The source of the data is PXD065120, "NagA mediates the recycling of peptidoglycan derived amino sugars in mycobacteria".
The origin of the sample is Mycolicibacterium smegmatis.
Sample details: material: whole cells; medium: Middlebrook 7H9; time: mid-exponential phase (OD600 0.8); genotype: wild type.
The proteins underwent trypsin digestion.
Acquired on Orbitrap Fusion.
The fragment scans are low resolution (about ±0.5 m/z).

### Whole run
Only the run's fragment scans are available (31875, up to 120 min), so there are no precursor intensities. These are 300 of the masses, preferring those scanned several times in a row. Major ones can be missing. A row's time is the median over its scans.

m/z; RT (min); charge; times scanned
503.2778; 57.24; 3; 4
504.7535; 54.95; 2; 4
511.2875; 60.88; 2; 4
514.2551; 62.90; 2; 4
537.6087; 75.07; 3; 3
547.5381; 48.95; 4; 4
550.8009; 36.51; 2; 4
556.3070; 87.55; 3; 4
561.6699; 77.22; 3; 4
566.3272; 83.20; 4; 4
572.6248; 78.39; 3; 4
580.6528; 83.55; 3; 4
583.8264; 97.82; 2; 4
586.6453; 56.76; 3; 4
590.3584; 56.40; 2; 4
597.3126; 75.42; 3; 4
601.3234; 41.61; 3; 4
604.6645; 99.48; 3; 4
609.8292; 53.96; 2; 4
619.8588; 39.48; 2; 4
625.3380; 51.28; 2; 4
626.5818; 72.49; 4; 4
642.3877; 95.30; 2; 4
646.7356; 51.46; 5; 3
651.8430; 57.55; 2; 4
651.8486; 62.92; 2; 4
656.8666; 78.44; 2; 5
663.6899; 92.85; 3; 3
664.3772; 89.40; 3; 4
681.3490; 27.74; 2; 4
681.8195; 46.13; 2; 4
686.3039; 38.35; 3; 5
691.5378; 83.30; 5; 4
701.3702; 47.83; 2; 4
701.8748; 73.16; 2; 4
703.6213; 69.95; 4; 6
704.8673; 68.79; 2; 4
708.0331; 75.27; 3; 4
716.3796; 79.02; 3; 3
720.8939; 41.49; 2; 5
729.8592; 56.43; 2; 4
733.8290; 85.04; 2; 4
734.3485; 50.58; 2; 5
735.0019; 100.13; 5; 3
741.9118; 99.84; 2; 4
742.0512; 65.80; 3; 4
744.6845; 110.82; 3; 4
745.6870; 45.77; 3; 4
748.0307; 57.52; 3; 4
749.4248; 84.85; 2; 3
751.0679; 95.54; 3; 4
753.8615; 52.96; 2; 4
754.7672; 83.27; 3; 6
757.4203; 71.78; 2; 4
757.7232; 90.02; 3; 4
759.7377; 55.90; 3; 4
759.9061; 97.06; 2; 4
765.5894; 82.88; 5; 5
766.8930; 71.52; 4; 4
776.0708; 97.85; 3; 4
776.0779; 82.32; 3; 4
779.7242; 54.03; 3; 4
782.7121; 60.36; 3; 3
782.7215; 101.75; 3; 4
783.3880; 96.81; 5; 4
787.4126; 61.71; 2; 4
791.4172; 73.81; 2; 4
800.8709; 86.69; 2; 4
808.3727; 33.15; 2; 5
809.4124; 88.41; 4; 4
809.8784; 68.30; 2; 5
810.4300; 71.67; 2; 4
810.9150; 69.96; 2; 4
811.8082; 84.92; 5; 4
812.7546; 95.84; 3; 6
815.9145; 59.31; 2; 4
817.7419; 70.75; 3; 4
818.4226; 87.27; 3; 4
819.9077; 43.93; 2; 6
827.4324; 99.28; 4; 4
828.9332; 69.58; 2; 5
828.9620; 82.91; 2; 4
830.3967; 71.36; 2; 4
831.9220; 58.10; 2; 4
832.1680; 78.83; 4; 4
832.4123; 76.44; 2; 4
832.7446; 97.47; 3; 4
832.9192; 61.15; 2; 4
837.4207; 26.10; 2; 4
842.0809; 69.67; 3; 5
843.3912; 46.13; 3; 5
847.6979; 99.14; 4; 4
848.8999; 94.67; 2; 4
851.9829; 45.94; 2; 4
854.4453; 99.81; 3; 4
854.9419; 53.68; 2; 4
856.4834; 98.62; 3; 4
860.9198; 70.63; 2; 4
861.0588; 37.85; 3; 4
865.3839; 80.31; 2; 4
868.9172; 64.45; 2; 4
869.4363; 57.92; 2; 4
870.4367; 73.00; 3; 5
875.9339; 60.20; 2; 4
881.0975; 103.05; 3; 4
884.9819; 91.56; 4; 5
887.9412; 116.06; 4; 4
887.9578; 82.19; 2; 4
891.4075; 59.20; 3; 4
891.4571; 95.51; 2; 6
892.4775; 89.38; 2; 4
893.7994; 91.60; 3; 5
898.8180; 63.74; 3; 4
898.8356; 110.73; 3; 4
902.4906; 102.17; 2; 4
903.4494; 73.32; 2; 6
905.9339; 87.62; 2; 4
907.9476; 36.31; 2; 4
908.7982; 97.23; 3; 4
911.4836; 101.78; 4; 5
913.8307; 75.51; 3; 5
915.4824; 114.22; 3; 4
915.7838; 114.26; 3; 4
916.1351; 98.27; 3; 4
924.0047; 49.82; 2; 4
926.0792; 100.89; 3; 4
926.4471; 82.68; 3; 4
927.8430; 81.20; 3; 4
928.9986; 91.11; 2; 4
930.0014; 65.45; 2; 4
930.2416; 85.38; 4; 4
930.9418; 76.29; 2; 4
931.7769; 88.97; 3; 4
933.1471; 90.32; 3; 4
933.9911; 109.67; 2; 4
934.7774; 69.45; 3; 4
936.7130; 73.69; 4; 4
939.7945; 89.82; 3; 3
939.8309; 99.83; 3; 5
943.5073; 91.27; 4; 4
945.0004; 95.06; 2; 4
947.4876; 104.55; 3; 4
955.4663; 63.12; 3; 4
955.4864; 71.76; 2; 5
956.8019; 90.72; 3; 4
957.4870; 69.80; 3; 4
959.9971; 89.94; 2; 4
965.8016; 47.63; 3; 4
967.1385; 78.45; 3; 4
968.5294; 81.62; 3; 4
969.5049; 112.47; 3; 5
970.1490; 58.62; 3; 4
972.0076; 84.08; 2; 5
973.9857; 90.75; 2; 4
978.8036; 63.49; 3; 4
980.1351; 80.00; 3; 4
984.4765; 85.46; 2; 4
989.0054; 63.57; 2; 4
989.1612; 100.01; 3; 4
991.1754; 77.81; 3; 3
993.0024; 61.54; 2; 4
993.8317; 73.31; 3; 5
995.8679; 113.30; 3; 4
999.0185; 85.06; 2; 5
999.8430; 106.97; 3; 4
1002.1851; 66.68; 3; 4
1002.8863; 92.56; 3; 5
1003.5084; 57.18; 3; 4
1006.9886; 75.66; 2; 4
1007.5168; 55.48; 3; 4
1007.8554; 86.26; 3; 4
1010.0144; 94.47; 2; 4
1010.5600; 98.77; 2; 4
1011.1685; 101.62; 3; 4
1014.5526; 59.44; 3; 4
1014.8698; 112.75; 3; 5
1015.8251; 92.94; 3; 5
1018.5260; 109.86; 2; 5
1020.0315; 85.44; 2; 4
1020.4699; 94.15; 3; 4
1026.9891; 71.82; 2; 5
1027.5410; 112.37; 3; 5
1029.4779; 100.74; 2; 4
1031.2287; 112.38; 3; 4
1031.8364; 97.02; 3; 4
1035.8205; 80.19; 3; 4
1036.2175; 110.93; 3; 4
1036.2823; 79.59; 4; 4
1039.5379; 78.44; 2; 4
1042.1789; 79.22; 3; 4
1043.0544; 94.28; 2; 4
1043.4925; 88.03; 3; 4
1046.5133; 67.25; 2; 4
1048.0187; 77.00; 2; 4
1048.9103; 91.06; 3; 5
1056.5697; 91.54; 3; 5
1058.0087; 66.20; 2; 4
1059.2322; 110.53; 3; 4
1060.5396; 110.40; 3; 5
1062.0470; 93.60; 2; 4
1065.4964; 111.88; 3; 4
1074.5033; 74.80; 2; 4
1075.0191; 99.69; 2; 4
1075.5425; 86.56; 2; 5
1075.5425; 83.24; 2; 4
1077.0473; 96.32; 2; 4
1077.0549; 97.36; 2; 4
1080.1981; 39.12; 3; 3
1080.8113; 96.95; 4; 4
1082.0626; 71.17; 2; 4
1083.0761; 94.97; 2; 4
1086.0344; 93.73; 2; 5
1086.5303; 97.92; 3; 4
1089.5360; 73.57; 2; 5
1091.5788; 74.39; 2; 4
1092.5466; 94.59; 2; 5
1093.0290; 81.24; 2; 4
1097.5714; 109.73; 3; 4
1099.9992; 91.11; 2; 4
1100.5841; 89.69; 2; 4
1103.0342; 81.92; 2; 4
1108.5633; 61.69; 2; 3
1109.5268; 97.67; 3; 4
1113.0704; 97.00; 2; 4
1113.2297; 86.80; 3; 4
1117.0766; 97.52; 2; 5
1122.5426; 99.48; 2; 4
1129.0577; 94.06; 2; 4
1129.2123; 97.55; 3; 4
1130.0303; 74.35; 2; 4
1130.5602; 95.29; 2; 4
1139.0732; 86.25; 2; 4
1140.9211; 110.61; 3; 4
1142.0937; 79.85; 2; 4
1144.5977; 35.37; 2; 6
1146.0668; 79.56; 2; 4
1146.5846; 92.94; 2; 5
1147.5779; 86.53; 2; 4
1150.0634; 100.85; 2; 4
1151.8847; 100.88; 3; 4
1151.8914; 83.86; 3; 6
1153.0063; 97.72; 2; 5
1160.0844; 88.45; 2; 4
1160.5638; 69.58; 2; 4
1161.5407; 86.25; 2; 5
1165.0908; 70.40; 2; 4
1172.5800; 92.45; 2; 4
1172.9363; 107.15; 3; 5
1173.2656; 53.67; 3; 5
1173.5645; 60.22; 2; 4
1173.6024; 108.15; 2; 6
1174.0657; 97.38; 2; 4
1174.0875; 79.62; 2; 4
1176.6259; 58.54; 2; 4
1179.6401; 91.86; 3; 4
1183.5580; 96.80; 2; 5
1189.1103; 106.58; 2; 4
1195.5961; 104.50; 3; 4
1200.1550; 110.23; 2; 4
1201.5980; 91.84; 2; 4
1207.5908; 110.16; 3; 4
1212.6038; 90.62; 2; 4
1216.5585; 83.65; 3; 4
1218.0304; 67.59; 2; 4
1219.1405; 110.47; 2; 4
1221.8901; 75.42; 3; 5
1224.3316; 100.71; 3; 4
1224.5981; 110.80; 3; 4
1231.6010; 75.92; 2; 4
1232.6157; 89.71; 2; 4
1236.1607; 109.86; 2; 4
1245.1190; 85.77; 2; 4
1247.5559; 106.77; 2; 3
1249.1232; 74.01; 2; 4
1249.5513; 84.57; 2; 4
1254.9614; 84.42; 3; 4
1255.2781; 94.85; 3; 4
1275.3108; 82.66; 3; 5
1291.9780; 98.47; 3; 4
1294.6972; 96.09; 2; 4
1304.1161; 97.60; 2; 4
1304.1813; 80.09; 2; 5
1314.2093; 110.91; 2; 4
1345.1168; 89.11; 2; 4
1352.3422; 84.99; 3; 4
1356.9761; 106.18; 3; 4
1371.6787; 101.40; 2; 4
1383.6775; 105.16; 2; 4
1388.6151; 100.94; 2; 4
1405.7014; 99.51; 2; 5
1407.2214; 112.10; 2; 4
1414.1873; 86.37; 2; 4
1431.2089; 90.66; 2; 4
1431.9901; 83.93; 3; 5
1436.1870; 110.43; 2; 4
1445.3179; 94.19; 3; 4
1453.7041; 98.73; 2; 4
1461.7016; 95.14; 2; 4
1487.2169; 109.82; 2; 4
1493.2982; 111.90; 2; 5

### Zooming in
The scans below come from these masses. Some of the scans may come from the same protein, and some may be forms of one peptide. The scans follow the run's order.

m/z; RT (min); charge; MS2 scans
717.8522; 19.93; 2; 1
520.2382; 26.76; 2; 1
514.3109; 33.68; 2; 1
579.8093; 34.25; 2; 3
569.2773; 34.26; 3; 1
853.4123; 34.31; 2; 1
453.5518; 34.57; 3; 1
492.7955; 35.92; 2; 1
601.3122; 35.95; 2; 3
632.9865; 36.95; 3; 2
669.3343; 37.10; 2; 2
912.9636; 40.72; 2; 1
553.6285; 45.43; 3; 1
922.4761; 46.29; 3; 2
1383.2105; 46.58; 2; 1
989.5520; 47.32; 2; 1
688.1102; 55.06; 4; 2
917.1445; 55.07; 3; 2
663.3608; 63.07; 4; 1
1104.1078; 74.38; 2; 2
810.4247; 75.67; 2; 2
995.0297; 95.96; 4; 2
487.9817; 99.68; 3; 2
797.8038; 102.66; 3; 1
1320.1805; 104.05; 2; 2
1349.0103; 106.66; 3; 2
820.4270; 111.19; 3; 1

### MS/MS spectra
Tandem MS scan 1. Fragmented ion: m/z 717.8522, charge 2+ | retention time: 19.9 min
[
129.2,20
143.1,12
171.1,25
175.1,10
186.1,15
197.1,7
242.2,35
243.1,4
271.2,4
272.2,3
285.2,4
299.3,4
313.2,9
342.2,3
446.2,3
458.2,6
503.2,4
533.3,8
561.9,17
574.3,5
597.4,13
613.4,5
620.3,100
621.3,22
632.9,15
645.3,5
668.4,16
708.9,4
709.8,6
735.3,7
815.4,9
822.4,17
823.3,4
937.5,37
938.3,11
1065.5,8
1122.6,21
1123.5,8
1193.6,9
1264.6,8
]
Top candidate: VAAAGKDSDPNYAR
Confidence: 0.99
From: DUF3052 domain-containing protein (MSMEI_4221, I7G4W9)
Annotation: a2+ at 143.1, b2+ at 171.1, y1+ at 175.1, b3+ at 242.2, a4+ at 285.2, b4+ at 313.2, a5+ at 342.2, y9++ at 533.3, y10++ at 561.9, y11++ at 597.4, b7+ at 613.4, y5+ at 620.3, y5+ M+1 at 621.3, y12++ at 632.9, y13++ at 668.4, precursor-H2O++ at 708.9, y6+ at 735.3, b9+ at 815.4, y7+ at 822.4, y7+ M+1 at 823.3, y8+ at 937.5, y8+ M+1 at 938.3, y9+ at 1065.5, y10+ at 1122.6, y10+ M+1 at 1123.5, y11+ at 1193.6, y12+ at 1264.6

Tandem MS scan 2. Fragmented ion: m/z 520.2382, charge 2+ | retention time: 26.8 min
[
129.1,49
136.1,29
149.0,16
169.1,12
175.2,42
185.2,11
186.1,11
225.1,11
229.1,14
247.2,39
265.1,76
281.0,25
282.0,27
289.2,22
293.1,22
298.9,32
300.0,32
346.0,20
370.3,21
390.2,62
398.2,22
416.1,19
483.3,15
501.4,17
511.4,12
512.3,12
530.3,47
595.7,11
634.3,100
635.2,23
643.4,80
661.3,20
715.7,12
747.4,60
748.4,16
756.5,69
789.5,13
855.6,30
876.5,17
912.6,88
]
Top candidate: EYLDETGGR
Confidence: 0.99
From: Uncharacterized oxidoreductase MSMEG_1603/MSMEI_1564 (MSMEG_1603, A0QSU4)
Annotation: immonium Y at 136.1, y1+ at 175.2, a2+ at 265.1, y3+ at 289.2, b2+ at 293.1, y4+ at 390.2, precursor-H2O++ at 511.4, y6+ at 634.3, y6+ M+1 at 635.2, y7+ at 747.4, y7+ M+1 at 748.4

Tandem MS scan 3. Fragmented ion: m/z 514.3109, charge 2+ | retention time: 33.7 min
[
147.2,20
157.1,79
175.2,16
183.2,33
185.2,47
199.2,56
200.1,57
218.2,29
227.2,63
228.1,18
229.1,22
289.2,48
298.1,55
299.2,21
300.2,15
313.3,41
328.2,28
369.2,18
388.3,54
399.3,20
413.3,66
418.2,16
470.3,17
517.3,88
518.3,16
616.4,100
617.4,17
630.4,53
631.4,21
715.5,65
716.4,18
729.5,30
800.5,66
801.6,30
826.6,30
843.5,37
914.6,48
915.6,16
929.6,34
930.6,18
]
Top candidate: IAQVVEVAAK
Confidence: 0.99
From: Uncharacterized oxidoreductase MSMEG_1603/MSMEI_1564 (MSMEG_1603, A0QSU4)
Annotation: y1+ at 147.2, a2+ at 157.1, b2+ at 185.2, y2-H2O+ at 200.1, y2+ at 218.2, y3+ at 289.2, b3+ at 313.3, y4+ at 388.3, y5+ at 517.3, y5+ M+1 at 518.3, y6+ at 616.4, y6+ M+1 at 617.4, y7+ at 715.5, y7+ M+1 at 716.4, y8+ at 843.5, y9+ at 914.6, y9+ M+1 at 915.6

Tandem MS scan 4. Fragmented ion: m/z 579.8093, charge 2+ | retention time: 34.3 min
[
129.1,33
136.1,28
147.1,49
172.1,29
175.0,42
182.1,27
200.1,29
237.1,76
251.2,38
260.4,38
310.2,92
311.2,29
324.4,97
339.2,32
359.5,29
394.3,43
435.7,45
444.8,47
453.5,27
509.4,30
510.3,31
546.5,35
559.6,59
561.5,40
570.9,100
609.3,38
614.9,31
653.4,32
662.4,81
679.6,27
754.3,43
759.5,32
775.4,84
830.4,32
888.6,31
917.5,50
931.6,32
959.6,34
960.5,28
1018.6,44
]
Top candidate: QAAILTAEADR
Confidence: 0.99
From: SPFH domain/band 7 family protein (MSMEI_3074, I7FLD9)
Annotation: a2+ at 172.1, y1+ at 175.0, b2-H2O+ at 182.1, b2+ at 200.1, y8++ at 444.8, y5+ at 561.5, precursor-H2O++ at 570.9, y6+ at 662.4, y7+ at 775.4, y8+ at 888.6, y9+ at 959.6

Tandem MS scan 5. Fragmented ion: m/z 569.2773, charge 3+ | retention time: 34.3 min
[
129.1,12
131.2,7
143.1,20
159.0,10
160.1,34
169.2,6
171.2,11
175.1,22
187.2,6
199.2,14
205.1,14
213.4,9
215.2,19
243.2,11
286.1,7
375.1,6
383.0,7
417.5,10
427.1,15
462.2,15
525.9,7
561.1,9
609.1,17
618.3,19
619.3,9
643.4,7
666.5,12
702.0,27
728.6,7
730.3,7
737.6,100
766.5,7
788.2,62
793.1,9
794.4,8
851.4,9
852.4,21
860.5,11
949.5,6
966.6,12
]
Top candidate: MTAADRAELEGVSAER
Confidence: 0.99
From: Exopolyphosphatase 1 (MSMEI_0916, I7G2R8)
Annotation: y1+ at 175.1, a2+ at 205.1, b2-H2O+ at 215.2, y4+ at 462.2, y15+++ at 525.9, y5+ at 561.1, y11++ at 609.1, y6+ at 618.3, y6+ M+1 at 619.3, b13++ or y12++ at 666.5, y13++ or b14++ at 702.0, y14-H2O++ at 728.6, y7-NH3+ at 730.3, y14++ at 737.6, b15++ at 766.5, y15++ at 788.2, y8+ at 860.5

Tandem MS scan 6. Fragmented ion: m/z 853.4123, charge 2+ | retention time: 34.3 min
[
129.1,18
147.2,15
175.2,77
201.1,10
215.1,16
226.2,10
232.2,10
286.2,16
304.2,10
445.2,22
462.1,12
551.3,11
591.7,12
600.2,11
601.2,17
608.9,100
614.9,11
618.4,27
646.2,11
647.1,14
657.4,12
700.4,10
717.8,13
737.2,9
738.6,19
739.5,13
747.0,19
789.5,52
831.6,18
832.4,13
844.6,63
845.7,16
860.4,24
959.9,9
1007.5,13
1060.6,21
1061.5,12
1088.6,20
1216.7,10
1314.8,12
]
The same neutral mass as scan 5, in a different charge state and at about the same time. Recurring here: that scan's y1+, y6+, y8+ and y11++.
Top candidate: MTAADRAELEGVSAER
Confidence: 0.99
From: Exopolyphosphatase 1 (MSMEI_0916, I7G2R8)
Annotation: y1+ at 175.2, b2-H2O+ at 215.1, b3-H2O+ or y2-H2O+ at 286.2, y2+ or b3+ at 304.2, y4-NH3+ at 445.2, y4+ or a5+ at 462.1, y6-NH3+ at 601.2, y11++ at 608.9, y6+ at 618.4, b6+ at 646.2, b7-NH3+ at 700.4, precursor-H2O++ at 844.6, y8+ at 860.4, y10+ at 1060.6, y10+ M+1 at 1061.5, b10+ at 1088.6, y11+ at 1216.7, y12-NH3+ or b13-NH3+ at 1314.8

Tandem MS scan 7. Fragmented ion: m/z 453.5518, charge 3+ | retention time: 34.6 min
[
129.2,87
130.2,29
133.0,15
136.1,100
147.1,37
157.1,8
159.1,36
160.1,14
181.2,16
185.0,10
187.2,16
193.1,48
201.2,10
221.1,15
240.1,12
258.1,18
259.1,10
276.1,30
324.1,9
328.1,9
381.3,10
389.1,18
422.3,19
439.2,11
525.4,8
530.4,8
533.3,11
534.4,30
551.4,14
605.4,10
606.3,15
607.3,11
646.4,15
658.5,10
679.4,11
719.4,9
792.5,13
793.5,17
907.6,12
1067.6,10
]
Top candidate: AGYC[+57.0215]DLKEFQK
Confidence: 0.99
From: Uncharacterized oxidoreductase MSMEG_1603/MSMEI_1564 (MSMEG_1603, A0QSU4)
Annotation: b2+ or y1-H2O+ at 129.2, immonium Y at 136.1, y1+ at 147.1, y2-NH3+ at 258.1, y4++ at 276.1, y3+ at 422.3, y8-H2O++ at 525.4, y4-H2O+ at 533.3, y8++ at 534.4, y4+ at 551.4, y5+ at 679.4, y6+ at 792.5, y7+ at 907.6, y8+ at 1067.6

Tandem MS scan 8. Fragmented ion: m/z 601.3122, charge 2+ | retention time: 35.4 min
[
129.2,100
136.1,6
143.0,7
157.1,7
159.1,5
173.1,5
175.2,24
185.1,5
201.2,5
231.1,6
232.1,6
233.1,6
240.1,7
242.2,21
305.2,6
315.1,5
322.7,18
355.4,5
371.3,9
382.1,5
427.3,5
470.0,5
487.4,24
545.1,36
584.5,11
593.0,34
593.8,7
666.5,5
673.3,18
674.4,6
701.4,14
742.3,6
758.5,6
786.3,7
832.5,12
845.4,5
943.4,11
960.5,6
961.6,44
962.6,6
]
Top candidate: AAVDSGVEQLGR
Confidence: 0.99
From: a variant or close relative of Putative short-chain type dehydrogenase/reductase MSMEG_6031/MSMEI_5872 (MSMEG_6031, A0R518)
Annotation: b2+ at 143.0, y1-H2O+ at 157.1, y1+ at 175.2, b3+ at 242.2, y5-H2O+ at 584.5, y6+ at 701.4, y7+ at 758.5, y8+ at 845.4, y9-NH3+ at 943.4, y9+ at 960.5

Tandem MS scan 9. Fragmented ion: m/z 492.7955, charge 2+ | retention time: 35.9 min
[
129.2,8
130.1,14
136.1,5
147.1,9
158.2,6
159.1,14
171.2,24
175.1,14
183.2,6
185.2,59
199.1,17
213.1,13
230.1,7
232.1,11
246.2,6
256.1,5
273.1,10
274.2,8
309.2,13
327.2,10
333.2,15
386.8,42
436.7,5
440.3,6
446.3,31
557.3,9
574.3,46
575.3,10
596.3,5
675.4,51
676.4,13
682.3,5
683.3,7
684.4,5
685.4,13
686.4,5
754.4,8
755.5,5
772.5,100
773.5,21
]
Top candidate: VLPTQITGR
Confidence: 0.99
From: Pyridoxamine 5'-phosphate oxidase-related, FMN-binding protein (MSMEI_5105, I7GF07)
Annotation: y1-NH3+ at 158.2, y1+ at 175.1, a2+ at 185.2, b2+ at 213.1, y2+ at 232.1, y3+ at 333.2, y7++ at 386.8, y4+ at 446.3, y5-NH3+ at 557.3, y5+ at 574.3, y5+ M+1 at 575.3, y6+ at 675.4, y6+ M+1 at 676.4, y7-H2O+ at 754.4, y7+ at 772.5, y7+ M+1 at 773.5

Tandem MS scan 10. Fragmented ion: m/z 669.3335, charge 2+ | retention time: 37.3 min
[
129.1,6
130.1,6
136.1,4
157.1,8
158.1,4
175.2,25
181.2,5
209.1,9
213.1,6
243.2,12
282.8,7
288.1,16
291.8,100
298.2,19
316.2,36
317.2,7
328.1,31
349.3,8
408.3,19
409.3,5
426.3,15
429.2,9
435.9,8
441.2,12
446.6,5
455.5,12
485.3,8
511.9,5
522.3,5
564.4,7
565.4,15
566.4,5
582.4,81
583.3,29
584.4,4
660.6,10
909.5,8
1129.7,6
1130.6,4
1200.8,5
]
Top candidate: EWLPDDPPGRR
Confidence: 0.99
From: Exopolyphosphatase 1 (MSMEI_0916, I7G2R8)
Annotation: y1-H2O+ at 157.1, y1+ at 175.2, a2+ at 288.1, y5++ at 291.8, b2-H2O+ at 298.2, b2+ at 316.2, y6++ at 349.3, b3+ at 429.2, y8++ at 455.5, y4+ at 485.3, y9++ at 511.9, y5-H2O+ at 564.4, y5-NH3+ at 565.4, y5-NH3+ M+1 at 566.4, y5+ at 582.4, y5+ M+1 at 583.3, precursor-H2O++ at 660.6, y8+ at 909.5

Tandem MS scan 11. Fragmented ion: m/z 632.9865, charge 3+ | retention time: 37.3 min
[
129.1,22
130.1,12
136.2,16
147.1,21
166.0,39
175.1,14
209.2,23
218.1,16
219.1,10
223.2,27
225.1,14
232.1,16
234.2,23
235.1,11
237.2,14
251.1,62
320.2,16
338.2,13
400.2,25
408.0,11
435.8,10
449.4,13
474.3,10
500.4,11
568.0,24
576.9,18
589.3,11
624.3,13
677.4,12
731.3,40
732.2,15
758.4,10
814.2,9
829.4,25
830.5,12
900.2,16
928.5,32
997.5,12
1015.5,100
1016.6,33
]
Top candidate: YVHVLADGDIHSSGDLAK
Confidence: 0.90
From: Uncharacterized oxidoreductase MSMEG_1603/MSMEI_1564 (MSMEG_1603, A0QSU4)
Annotation: y1-H2O+ at 129.1, immonium Y at 136.2, y1+ at 147.1, y3++ at 166.0, y2+ at 218.1, b3+ at 400.2, y8++ or b11+++ at 408.0, y7+ at 677.4, y8+ at 814.2

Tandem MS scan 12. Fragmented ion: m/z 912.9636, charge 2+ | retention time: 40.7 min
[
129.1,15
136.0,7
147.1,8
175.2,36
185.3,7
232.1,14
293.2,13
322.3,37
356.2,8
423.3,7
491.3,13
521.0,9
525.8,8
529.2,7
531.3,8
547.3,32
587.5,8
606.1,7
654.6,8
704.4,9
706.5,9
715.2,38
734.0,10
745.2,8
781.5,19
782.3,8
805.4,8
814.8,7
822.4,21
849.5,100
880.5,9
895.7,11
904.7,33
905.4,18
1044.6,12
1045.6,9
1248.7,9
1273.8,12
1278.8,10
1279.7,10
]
Top candidate: SGHDRIDVAVIDTAAER
Confidence: 0.90
From: Seven-bladed beta-propeller protein MSMEG_5308 (MSMEG_5308, A0R316)
Annotation: y1+ at 175.2, b10++ at 525.8, y5-H2O+ at 529.2, y5+ at 547.3, y13++ at 715.2, b7+ at 781.5, b7+ M+1 at 782.3, b8+ at 880.5, y10+ at 1044.6, y10+ M+1 at 1045.6, b12+ at 1278.8, b12+ M+1 at 1279.7

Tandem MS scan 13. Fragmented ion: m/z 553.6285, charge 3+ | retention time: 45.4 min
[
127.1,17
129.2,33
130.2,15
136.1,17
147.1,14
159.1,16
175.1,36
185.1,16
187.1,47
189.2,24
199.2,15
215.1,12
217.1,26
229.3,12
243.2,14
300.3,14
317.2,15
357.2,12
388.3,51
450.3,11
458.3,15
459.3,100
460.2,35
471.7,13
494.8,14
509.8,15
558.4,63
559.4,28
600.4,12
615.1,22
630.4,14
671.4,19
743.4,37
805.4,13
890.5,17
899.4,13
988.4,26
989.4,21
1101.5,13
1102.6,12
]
Top candidate: KLDSEADGTALVAAAAR
Confidence: 0.99
From: Exopolyphosphatase 1 (MSMEI_0916, I7G2R8)
Annotation: y3++ at 159.1, y1+ at 175.1, y3+ at 317.2, b3+ at 357.2, y4+ at 388.3, b9-H2O++ at 450.3, y5+ at 459.3, y5+ M+1 at 460.2, b10++ at 494.8, y6+ at 558.4, y6+ M+1 at 559.4, y7+ at 671.4, b9-H2O+ at 899.4, b10+ at 988.4, b11+ at 1101.5, b11+ M+1 at 1102.6

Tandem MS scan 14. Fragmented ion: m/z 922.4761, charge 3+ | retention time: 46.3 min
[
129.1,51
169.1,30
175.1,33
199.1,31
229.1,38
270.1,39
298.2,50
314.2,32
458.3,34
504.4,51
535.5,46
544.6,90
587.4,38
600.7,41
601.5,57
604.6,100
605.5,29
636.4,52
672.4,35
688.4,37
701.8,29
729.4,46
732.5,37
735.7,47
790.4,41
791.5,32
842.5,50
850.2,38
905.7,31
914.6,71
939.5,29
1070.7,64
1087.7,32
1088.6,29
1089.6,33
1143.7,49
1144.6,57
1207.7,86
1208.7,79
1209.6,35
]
Top candidate: TGKPGHVLPAEIAESAPTAGLM[+15.9949]QTSSAK
Confidence: 0.90
From: DUF3052 domain-containing protein (MSMEI_4221, I7G4W9)
Annotation: y1-H2O+ at 129.1, b11++ at 544.6, b13++ at 636.4, b8+ at 790.4, b19++ at 914.6, y19++ at 939.5, b11+ at 1087.7, y12+ at 1207.7, y12+ M+1 at 1208.7

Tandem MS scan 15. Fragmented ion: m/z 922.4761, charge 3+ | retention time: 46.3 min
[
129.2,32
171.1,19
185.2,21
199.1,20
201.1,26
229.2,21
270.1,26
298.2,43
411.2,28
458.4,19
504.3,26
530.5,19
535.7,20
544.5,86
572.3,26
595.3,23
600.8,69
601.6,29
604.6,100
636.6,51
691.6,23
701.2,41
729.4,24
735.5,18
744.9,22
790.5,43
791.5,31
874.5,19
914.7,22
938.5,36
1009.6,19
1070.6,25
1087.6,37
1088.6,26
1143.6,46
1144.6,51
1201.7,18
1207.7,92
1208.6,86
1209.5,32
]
Same precursor as scan 14 and at about the same time. The peaks in common include scan 14's b8+, b11+, b11++, b13++, b19++ and y12+.
Top candidate: TGKPGHVLPAEIAESAPTAGLM[+15.9949]QTSSAK
Confidence: 0.90
From: DUF3052 domain-containing protein (MSMEI_4221, I7G4W9)
Annotation: y1-H2O+ at 129.2, y2-NH3+ at 201.1, b3-NH3+ at 270.1, b11++ at 544.5, b12++ at 600.8, y12++ at 604.6, b13++ at 636.6, b14++ at 701.2, b15-H2O++ at 735.5, b15++ at 744.9, b8+ at 790.5, b19++ at 914.7, y9+ at 938.5, y10+ at 1009.6, b11-NH3+ at 1070.6, b11+ at 1087.6, b11+ M+1 at 1088.6, y12+ at 1207.7, y12+ M+1 at 1208.6

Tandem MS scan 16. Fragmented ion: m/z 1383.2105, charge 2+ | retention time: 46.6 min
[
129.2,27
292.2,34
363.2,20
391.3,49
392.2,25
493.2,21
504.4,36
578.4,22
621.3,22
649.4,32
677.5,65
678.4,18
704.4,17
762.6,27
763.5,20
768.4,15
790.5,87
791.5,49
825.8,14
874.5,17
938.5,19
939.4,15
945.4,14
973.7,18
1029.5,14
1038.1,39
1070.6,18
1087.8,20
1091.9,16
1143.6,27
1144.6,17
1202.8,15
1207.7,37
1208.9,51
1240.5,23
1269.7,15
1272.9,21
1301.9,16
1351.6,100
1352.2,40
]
The same neutral mass as scan 14, in a different charge state and at about the same time. Recurring here: scan 14's b8+, b11+ and y12+.
Top candidate: TGKPGHVLPAEIAESAPTAGLM[+15.9949]QTSSAK
Confidence: 0.90
From: DUF3052 domain-containing protein (MSMEI_4221, I7G4W9)
Annotation: y1-H2O+ at 129.2, y4+ at 392.2, y5+ at 493.2, b6+ at 578.4, y6+ at 621.3, a7+ at 649.4, b7+ at 677.5, b7+ M+1 at 678.4, a8+ at 762.6, y7+ at 768.4, b8+ at 790.5, b8+ M+1 at 791.5, y9+ at 938.5, b11-NH3+ at 1070.6, b11+ at 1087.8, y12+ at 1207.7, y25++ at 1240.5

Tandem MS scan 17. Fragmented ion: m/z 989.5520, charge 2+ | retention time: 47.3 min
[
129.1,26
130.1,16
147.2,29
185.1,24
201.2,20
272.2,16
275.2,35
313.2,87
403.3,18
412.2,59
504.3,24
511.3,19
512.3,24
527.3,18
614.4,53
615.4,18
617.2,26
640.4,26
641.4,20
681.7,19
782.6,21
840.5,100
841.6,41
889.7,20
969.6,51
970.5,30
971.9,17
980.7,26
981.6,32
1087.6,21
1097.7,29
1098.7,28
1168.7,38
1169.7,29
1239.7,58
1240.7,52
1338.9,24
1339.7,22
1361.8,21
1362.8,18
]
Compared with scan 3, the neutral mass is about 950.48 Da heavier. Recurring here: scan 3's b2+ and b3+. Moved by the same mass: scan 3's y1+ to 1097.7 (y10+ here), y2+ to 1168.7 (y11+ here), y3+ to 1239.7 (y12+ here), y4+ to 1338.9 (y13+ here).
Top candidate: IAQVVEVAAKEPEPSAAIR
Confidence: 0.99
From: Uncharacterized oxidoreductase MSMEG_1603/MSMEI_1564 (MSMEG_1603, A0QSU4)
Annotation: b2+ at 185.1, b3+ at 313.2, b4+ at 412.2, b5+ at 511.3, y6+ at 614.4, y6+ M+1 at 615.4, b6+ at 640.4, a8+ at 782.6, y8+ at 840.5, y8+ M+1 at 841.6, y9+ at 969.6, y9+ M+1 at 970.5, precursor-H2O++ at 980.7, y10+ at 1097.7, y11+ at 1168.7, y11+ M+1 at 1169.7, y12+ at 1239.7, y12+ M+1 at 1240.7, y13+ at 1338.9, y13+ M+1 at 1339.7

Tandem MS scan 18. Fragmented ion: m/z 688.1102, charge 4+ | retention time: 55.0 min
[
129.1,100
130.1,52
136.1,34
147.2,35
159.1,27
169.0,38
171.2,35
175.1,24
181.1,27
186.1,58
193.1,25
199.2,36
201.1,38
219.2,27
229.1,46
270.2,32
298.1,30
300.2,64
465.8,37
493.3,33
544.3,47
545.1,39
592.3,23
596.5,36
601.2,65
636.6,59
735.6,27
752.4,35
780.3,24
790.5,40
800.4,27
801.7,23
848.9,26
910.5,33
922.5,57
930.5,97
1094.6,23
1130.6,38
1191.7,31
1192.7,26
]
Against scan 16, the neutral mass is about 15.99 Da lighter. The peaks in common include scan 16's b8+ and y5+. Moved by the same mass: scan 16's y7+ to 752.4, y9+ to 922.5, y12+ to 1191.7.
Top candidate: TGKPGHVLPAEIAESAPTAGLMQTSSAK
Confidence: 0.90
From: DUF3052 domain-containing protein (MSMEI_4221, I7G4W9)
Annotation: y1-H2O+ at 129.1, y1+ at 147.2, b2+ at 159.1, b4++ at 193.1, b3-NH3+ at 270.2, y5+ at 493.3, b11++ at 544.3, y12++ at 596.5, b12++ at 601.2, b13++ at 636.6, b15-H2O++ at 735.6, y7+ at 752.4, b16++ at 780.3, b8+ at 790.5, y9+ at 922.5, y11+ at 1094.6, y12+ at 1191.7, y12+ M+1 at 1192.7

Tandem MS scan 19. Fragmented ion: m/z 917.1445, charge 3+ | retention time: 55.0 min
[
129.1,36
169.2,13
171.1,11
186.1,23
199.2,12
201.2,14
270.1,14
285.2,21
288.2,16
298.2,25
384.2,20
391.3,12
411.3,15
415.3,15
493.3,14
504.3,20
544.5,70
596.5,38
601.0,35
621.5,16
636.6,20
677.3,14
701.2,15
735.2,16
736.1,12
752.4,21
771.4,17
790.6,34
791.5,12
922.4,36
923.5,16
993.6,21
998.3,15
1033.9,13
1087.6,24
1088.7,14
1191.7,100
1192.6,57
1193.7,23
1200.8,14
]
The same neutral mass as scan 18, in a different charge state and at about the same time. Shared peaks include scan 18's b11++, b12++, b13++, y5+, y7+, y9+, y12+ and y12++.
Top candidate: TGKPGHVLPAEIAESAPTAGLMQTSSAK
Confidence: 0.90
From: DUF3052 domain-containing protein (MSMEI_4221, I7G4W9)
Annotation: y1-H2O+ at 129.1, y2-NH3+ at 201.2, b3-NH3+ at 270.1, y3-NH3+ at 288.2, b4+ at 384.2, y5+ at 493.3, b11++ at 544.5, y12++ at 596.5, b12++ at 601.0, y6+ at 621.5, b13++ at 636.6, b14++ at 701.2, y7+ at 752.4, b8+ at 790.6, b8+ M+1 at 791.5, y9+ at 922.4, y9+ M+1 at 923.5, y10+ at 993.6, b11+ at 1087.6, b11+ M+1 at 1088.7, y12+ at 1191.7, y12+ M+1 at 1192.6, b12+ at 1200.8

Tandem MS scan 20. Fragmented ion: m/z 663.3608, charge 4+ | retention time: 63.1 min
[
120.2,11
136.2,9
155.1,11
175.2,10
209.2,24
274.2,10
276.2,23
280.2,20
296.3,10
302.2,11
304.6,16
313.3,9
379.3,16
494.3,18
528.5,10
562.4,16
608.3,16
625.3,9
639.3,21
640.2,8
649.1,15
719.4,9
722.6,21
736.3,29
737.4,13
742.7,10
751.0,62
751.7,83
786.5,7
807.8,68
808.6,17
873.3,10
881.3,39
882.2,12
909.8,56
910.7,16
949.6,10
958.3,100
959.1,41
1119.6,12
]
Top candidate: AHAVDNQPGFLGFQLLRPVKGETR
Confidence: 0.99
From: Antibiotic biosynthesis monooxygenase (MSMEI_5928, I7GFE7)
Annotation: immonium F at 120.2, y1+ at 175.2, b2+ at 209.2, y2+ at 276.2, b3+ at 280.2, b6++ at 304.6, b4+ at 379.3, b5+ at 494.3, y9++ at 528.5, b6+ at 608.3, y17+++ at 639.3, b7-NH3+ at 719.4, y12++ at 722.6, b7+ at 736.3, b7+ M+1 at 737.4, y13++ at 751.0, y7+ at 786.5, y14++ at 807.8, y15++ at 881.3, y16++ at 909.8, y17++ at 958.3

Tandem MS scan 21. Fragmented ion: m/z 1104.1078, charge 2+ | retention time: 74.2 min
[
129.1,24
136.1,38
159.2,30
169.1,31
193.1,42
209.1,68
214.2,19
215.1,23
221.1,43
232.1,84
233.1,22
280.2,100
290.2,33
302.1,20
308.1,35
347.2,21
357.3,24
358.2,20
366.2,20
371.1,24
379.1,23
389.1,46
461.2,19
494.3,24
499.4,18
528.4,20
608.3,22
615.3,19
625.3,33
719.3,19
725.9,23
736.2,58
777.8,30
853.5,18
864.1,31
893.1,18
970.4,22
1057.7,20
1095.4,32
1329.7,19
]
Relative to scan 20, the neutral mass is about 443.21 Da lighter. Recurring here: that scan's b2+, b3+, b4+, b5+, b6+ and b7+.
Top candidate: AHAVDNQPGFLGFQLLRPVK
Confidence: 0.99
From: Antibiotic biosynthesis monooxygenase (MSMEI_5928, I7GFE7)
Annotation: y1-H2O+ at 129.1, b2+ at 209.1, b3+ at 280.2, b4+ at 379.1, b5+ at 494.3, y4+ at 499.4, b6+ at 608.3, b7-NH3+ at 719.3, b7+ at 736.2, y7+ at 853.5, y9+ at 1057.7, precursor-H2O++ at 1095.4

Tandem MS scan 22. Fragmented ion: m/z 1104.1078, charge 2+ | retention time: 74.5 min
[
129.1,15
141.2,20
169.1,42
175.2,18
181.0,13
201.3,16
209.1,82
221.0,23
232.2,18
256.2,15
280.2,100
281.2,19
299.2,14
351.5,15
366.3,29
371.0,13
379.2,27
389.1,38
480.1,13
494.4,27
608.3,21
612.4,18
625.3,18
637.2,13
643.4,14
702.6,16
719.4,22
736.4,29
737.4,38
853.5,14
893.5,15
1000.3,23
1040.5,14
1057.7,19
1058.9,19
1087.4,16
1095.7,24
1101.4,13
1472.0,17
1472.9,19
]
The same precursor as scan 21 and at about the same time. The peaks in common include that scan's b2+, b3+, b4+, b5+, b6+, b7+, y7+ and y9+.
Top candidate: AHAVDNQPGFLGFQLLRPVK
Confidence: 0.99
From: Antibiotic biosynthesis monooxygenase (MSMEI_5928, I7GFE7)
Annotation: y1-H2O+ at 129.1, a2+ at 181.0, b2+ at 209.1, b3+ at 280.2, b4+ at 379.2, b5+ at 494.4, b6+ at 608.3, y5+ at 612.4, b7-NH3+ at 719.4, b7+ at 736.4, y7+ at 853.5, y18++ at 1000.3, y9+ at 1057.7, y13+ at 1472.0, y13+ M+1 at 1472.9

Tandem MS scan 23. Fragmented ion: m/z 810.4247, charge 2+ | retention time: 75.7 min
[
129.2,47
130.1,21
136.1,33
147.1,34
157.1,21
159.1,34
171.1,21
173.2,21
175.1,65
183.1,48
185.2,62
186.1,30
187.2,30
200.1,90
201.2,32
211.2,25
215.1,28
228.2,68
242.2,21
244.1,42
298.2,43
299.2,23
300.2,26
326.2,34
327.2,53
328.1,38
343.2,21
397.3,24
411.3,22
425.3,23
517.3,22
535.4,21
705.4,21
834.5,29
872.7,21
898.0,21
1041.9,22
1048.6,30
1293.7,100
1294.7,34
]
Top candidate: NLVGGMTLEQTLTSR
Confidence: 0.90
From: SPFH domain/band 7 family protein (MSMEI_3074, I7FLD9)
Annotation: y1-H2O+ at 157.1, y1+ at 175.1, a2+ at 200.1, b2-NH3+ at 211.2, b2+ at 228.2, b3+ at 327.2, y6+ at 705.4, y7+ at 834.5, y9+ at 1048.6, y12+ at 1293.7, y12+ M+1 at 1294.7

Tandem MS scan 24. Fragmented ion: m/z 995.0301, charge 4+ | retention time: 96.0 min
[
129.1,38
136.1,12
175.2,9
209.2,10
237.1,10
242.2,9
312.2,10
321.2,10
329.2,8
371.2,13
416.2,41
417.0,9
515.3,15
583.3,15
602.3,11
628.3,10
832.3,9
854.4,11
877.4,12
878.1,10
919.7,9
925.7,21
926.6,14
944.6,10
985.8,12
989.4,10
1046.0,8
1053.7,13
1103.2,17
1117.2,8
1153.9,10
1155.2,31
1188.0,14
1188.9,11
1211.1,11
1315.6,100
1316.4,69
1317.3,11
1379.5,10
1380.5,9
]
Top candidate: MFHVLTLTYLKPLDVVDQTRPAHVAWLNDEVAAGR as its M+1 isotope
Confidence: 0.90
From: YCII-related protein (MSMEI_1008, I7G7V1)
Annotation: immonium Y at 136.1, y1+ at 175.2, y5++ at 237.1, b3+ at 416.2, b3+ M+1 at 417.0, b4+ at 515.3, y6+ at 602.3, b5+ at 628.3, y24+++ at 877.4, y9+ at 944.6, y19++ at 1053.7, y20++ at 1103.2, y30+++ at 1117.2, y32+++ at 1188.0, y24++ at 1315.6, y25++ or b24-H2O++ at 1379.5

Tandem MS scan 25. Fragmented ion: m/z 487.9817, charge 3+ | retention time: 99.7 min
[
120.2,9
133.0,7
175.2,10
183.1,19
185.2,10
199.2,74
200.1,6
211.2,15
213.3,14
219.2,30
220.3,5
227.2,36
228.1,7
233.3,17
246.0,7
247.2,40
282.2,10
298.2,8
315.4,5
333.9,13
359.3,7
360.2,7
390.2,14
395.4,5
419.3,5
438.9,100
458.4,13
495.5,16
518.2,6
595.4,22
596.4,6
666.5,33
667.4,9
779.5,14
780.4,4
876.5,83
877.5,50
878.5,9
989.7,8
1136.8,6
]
Top candidate: ILVFLPLAHVLAR
Confidence: 0.99
From: Acyl-CoA synthetase (MSMEG_4254, A0R042)
Annotation: immonium F at 120.2, y1+ at 175.2, a2+ at 199.2, b2+ at 227.2, y5++ or a3+ at 298.2, y6++ at 333.9, y3+ at 359.3, y8++ at 438.9, y4+ at 458.4, y9++ at 495.5, y5+ at 595.4, y5+ M+1 at 596.4, y6+ at 666.5, y6+ M+1 at 667.4, y7+ at 779.5, y7+ M+1 at 780.4, y8+ at 876.5, y8+ M+1 at 877.5, y9+ at 989.7, y10+ at 1136.8

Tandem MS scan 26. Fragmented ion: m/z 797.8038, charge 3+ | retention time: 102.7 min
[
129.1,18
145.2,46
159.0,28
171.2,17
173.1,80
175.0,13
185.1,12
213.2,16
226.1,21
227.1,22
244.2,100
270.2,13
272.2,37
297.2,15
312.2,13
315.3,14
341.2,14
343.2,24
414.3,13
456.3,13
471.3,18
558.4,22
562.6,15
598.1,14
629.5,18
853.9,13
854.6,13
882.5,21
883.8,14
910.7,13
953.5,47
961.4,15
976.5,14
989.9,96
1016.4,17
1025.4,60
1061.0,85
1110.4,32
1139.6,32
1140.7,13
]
Top candidate: TAVAAGTLLTRPDVVALIASGGLPK
Confidence: 0.99
From: Cyclic pyranopterin monophosphate synthase (moaC, A0R448)
Annotation: y1-H2O+ at 129.1, a2+ at 145.2, b2+ at 173.1, y2-H2O+ at 226.1, y2+ at 244.2, b3+ at 272.2, a4+ or y7++ at 315.3, b4+ at 343.2, y4+ or b5+ at 414.3, y5+ or b6+ at 471.3, y6+ at 558.4, y7+ at 629.5, y17++ at 853.9, y18++ at 910.7, y19++ or b20++ at 961.4, y20++ or b21++ at 989.9, y21-H2O++ at 1016.4, y21++ at 1025.4, y22++ at 1061.0, y23++ at 1110.4

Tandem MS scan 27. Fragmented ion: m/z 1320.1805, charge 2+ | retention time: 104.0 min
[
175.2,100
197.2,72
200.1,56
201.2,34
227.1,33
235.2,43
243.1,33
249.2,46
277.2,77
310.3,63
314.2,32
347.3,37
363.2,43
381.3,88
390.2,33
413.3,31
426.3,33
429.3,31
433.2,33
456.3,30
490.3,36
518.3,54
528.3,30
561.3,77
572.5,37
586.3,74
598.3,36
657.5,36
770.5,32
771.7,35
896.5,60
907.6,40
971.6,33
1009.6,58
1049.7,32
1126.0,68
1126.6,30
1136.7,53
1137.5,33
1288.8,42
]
Top candidate: FEIPVIAHPTDALVSPEFAIEMGR
Confidence: 0.90
From: Uncharacterized oxidoreductase MSMEG_1603/MSMEI_1564 (MSMEG_1603, A0QSU4)
Annotation: y1+ at 175.2, a2+ at 249.2, b2+ at 277.2, y3+ at 363.2, b3+ at 390.2, b5+ at 586.3, b7+ at 770.5, b8+ at 907.6, y9+ at 1049.7, y10+ at 1136.7, y10+ M+1 at 1137.5

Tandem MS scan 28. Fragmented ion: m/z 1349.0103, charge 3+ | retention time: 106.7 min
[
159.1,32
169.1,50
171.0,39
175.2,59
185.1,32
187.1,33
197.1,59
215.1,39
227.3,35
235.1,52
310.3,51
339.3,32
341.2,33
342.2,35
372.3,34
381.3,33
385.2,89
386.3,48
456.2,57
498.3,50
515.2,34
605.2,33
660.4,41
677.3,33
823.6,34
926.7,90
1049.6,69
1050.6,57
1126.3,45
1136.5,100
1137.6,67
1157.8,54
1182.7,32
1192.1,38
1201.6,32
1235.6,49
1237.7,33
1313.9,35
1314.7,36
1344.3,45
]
Against scan 27, the neutral mass is about 1405.66 Da heavier. Shared peaks include scan 27's y1+, y9+ and y10+.
Top candidate: DVSTAWQLDAYRFEIPVIAHPTDALVSPEFAIEMGR
Confidence: 0.90
From: Uncharacterized oxidoreductase MSMEG_1603/MSMEI_1564 (MSMEG_1603, A0QSU4)
Annotation: immonium W at 159.1, y1+ at 175.2, a2+ at 187.1, b2-H2O+ at 197.1, b2+ at 215.1, b4-H2O+ at 385.2, b5-H2O+ at 456.2, b6+ at 660.4, y7+ at 823.6, y9+ at 1049.6, y9+ M+1 at 1050.6, y10+ at 1136.5, y10+ M+1 at 1137.6, y11+ at 1235.6, b23++ at 1313.9

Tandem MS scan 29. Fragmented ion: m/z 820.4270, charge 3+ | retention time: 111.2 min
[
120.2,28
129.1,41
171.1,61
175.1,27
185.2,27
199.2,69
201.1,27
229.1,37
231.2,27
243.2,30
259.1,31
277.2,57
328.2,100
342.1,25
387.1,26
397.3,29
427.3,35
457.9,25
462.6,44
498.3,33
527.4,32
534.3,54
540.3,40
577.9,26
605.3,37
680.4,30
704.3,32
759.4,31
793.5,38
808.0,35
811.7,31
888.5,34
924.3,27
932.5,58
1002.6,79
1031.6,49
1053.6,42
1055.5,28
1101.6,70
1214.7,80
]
Top candidate: NPVATGASLLEFEVVLDVAGSGDKA
Confidence: 0.90
From: Antibiotic biosynthesis monooxygenase (MSMEI_5928, I7GFE7)
Annotation: immonium F at 120.2, y2-NH3+ at 201.1, y6+ at 534.3, b6+ at 540.3, y7+ at 605.3, b8-H2O+ at 680.4, y8+ or y14++ at 704.3, b9-H2O+ at 793.5, y10+ at 932.5, y11+ at 1031.6, b11+ at 1053.6, b22-H2O++ or b22-NH3++ at 1055.5

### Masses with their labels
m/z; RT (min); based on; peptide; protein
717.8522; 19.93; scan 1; VAAAGKDSDPNYAR; DUF3052 domain-containing protein (I7G4W9)
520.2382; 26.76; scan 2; EYLDETGGR; MSMEG_1603
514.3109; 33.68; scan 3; IAQVVEVAAK; MSMEG_1603
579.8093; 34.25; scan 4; QAAILTAEADR; SPFH domain/band 7 family protein (I7FLD9)
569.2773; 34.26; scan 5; MTAADRAELEGVSAER; Exopolyphosphatase 1 (I7G2R8)
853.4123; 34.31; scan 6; MTAADRAELEGVSAER; Exopolyphosphatase 1 (I7G2R8)
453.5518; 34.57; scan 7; AGYC[+57.0215]DLKEFQK; MSMEG_1603
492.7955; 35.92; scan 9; VLPTQITGR; Pyridoxamine 5'-phosphate oxidase-related, FMN-binding protein (I7GF07)
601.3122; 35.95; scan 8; AAVDSGVEQLGR; a variant or close relative of MSMEG_6031
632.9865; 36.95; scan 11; YVHVLADGDIHSSGDLAK; MSMEG_1603
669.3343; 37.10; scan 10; EWLPDDPPGRR; Exopolyphosphatase 1 (I7G2R8)
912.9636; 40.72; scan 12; SGHDRIDVAVIDTAAER; MSMEG_5308
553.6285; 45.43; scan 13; KLDSEADGTALVAAAAR; Exopolyphosphatase 1 (I7G2R8)
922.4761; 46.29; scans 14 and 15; TGKPGHVLPAEIAESAPTAGLM[+15.9949]QTSSAK; DUF3052 domain-containing protein (I7G4W9)
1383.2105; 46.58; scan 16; TGKPGHVLPAEIAESAPTAGLM[+15.9949]QTSSAK; DUF3052 domain-containing protein (I7G4W9)
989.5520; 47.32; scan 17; IAQVVEVAAKEPEPSAAIR; MSMEG_1603
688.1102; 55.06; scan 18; TGKPGHVLPAEIAESAPTAGLMQTSSAK; DUF3052 domain-containing protein (I7G4W9)
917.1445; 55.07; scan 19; TGKPGHVLPAEIAESAPTAGLMQTSSAK; DUF3052 domain-containing protein (I7G4W9)
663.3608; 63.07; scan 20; AHAVDNQPGFLGFQLLRPVKGETR; Antibiotic biosynthesis monooxygenase (I7GFE7)
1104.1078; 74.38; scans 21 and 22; AHAVDNQPGFLGFQLLRPVK; Antibiotic biosynthesis monooxygenase (I7GFE7)
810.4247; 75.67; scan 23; NLVGGMTLEQTLTSR; SPFH domain/band 7 family protein (I7FLD9)
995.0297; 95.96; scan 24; MFHVLTLTYLKPLDVVDQTRPAHVAWLNDEVAAGR as its M+1 isotope; YCII-related protein (I7G7V1)
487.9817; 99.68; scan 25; ILVFLPLAHVLAR; Acyl-CoA synthetase (A0R042)
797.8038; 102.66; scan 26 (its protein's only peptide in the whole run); TAVAAGTLLTRPDVVALIASGGLPK; moaC (rests on one peptide)
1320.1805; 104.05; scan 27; FEIPVIAHPTDALVSPEFAIEMGR; MSMEG_1603
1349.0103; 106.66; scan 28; DVSTAWQLDAYRFEIPVIAHPTDALVSPEFAIEMGR; MSMEG_1603
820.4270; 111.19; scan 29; NPVATGASLLEFEVVLDVAGSGDKA; Antibiotic biosynthesis monooxygenase (I7GFE7)

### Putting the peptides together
- Scans 1, 14, 15, 16, 18 and 19: 2 peptides of DUF3052 domain-containing protein (MSMEI_4221, I7G4W9). These scans cover residues 2-15 and 97-124 of its 145 residues.
- Scans 2, 3, 7, 11, 17, 27 and 28: 7 peptides of Uncharacterized oxidoreductase MSMEG_1603/MSMEI_1564 (MSMEG_1603, A0QSU4). These scans cover residues 32-67, 90-108, 251-277 and 358-368 of its 375 residues.
- Scans 4 and 23: 2 peptides of SPFH domain/band 7 family protein (MSMEI_3074, I7FLD9). These scans cover residues 124-138 and 222-232 of its 408 residues.
- Scans 5, 6, 10 and 13: 3 peptides of Exopolyphosphatase 1 (MSMEI_0916, I7G2R8). These scans cover residues 167-177, 250-265 and 303-319 of its 323 residues.
- Scans 20, 21, 22 and 29: 3 peptides of Antibiotic biosynthesis monooxygenase (MSMEI_5928, I7GFE7). These scans cover residues 27-50 and 81-105 of its 105 residues.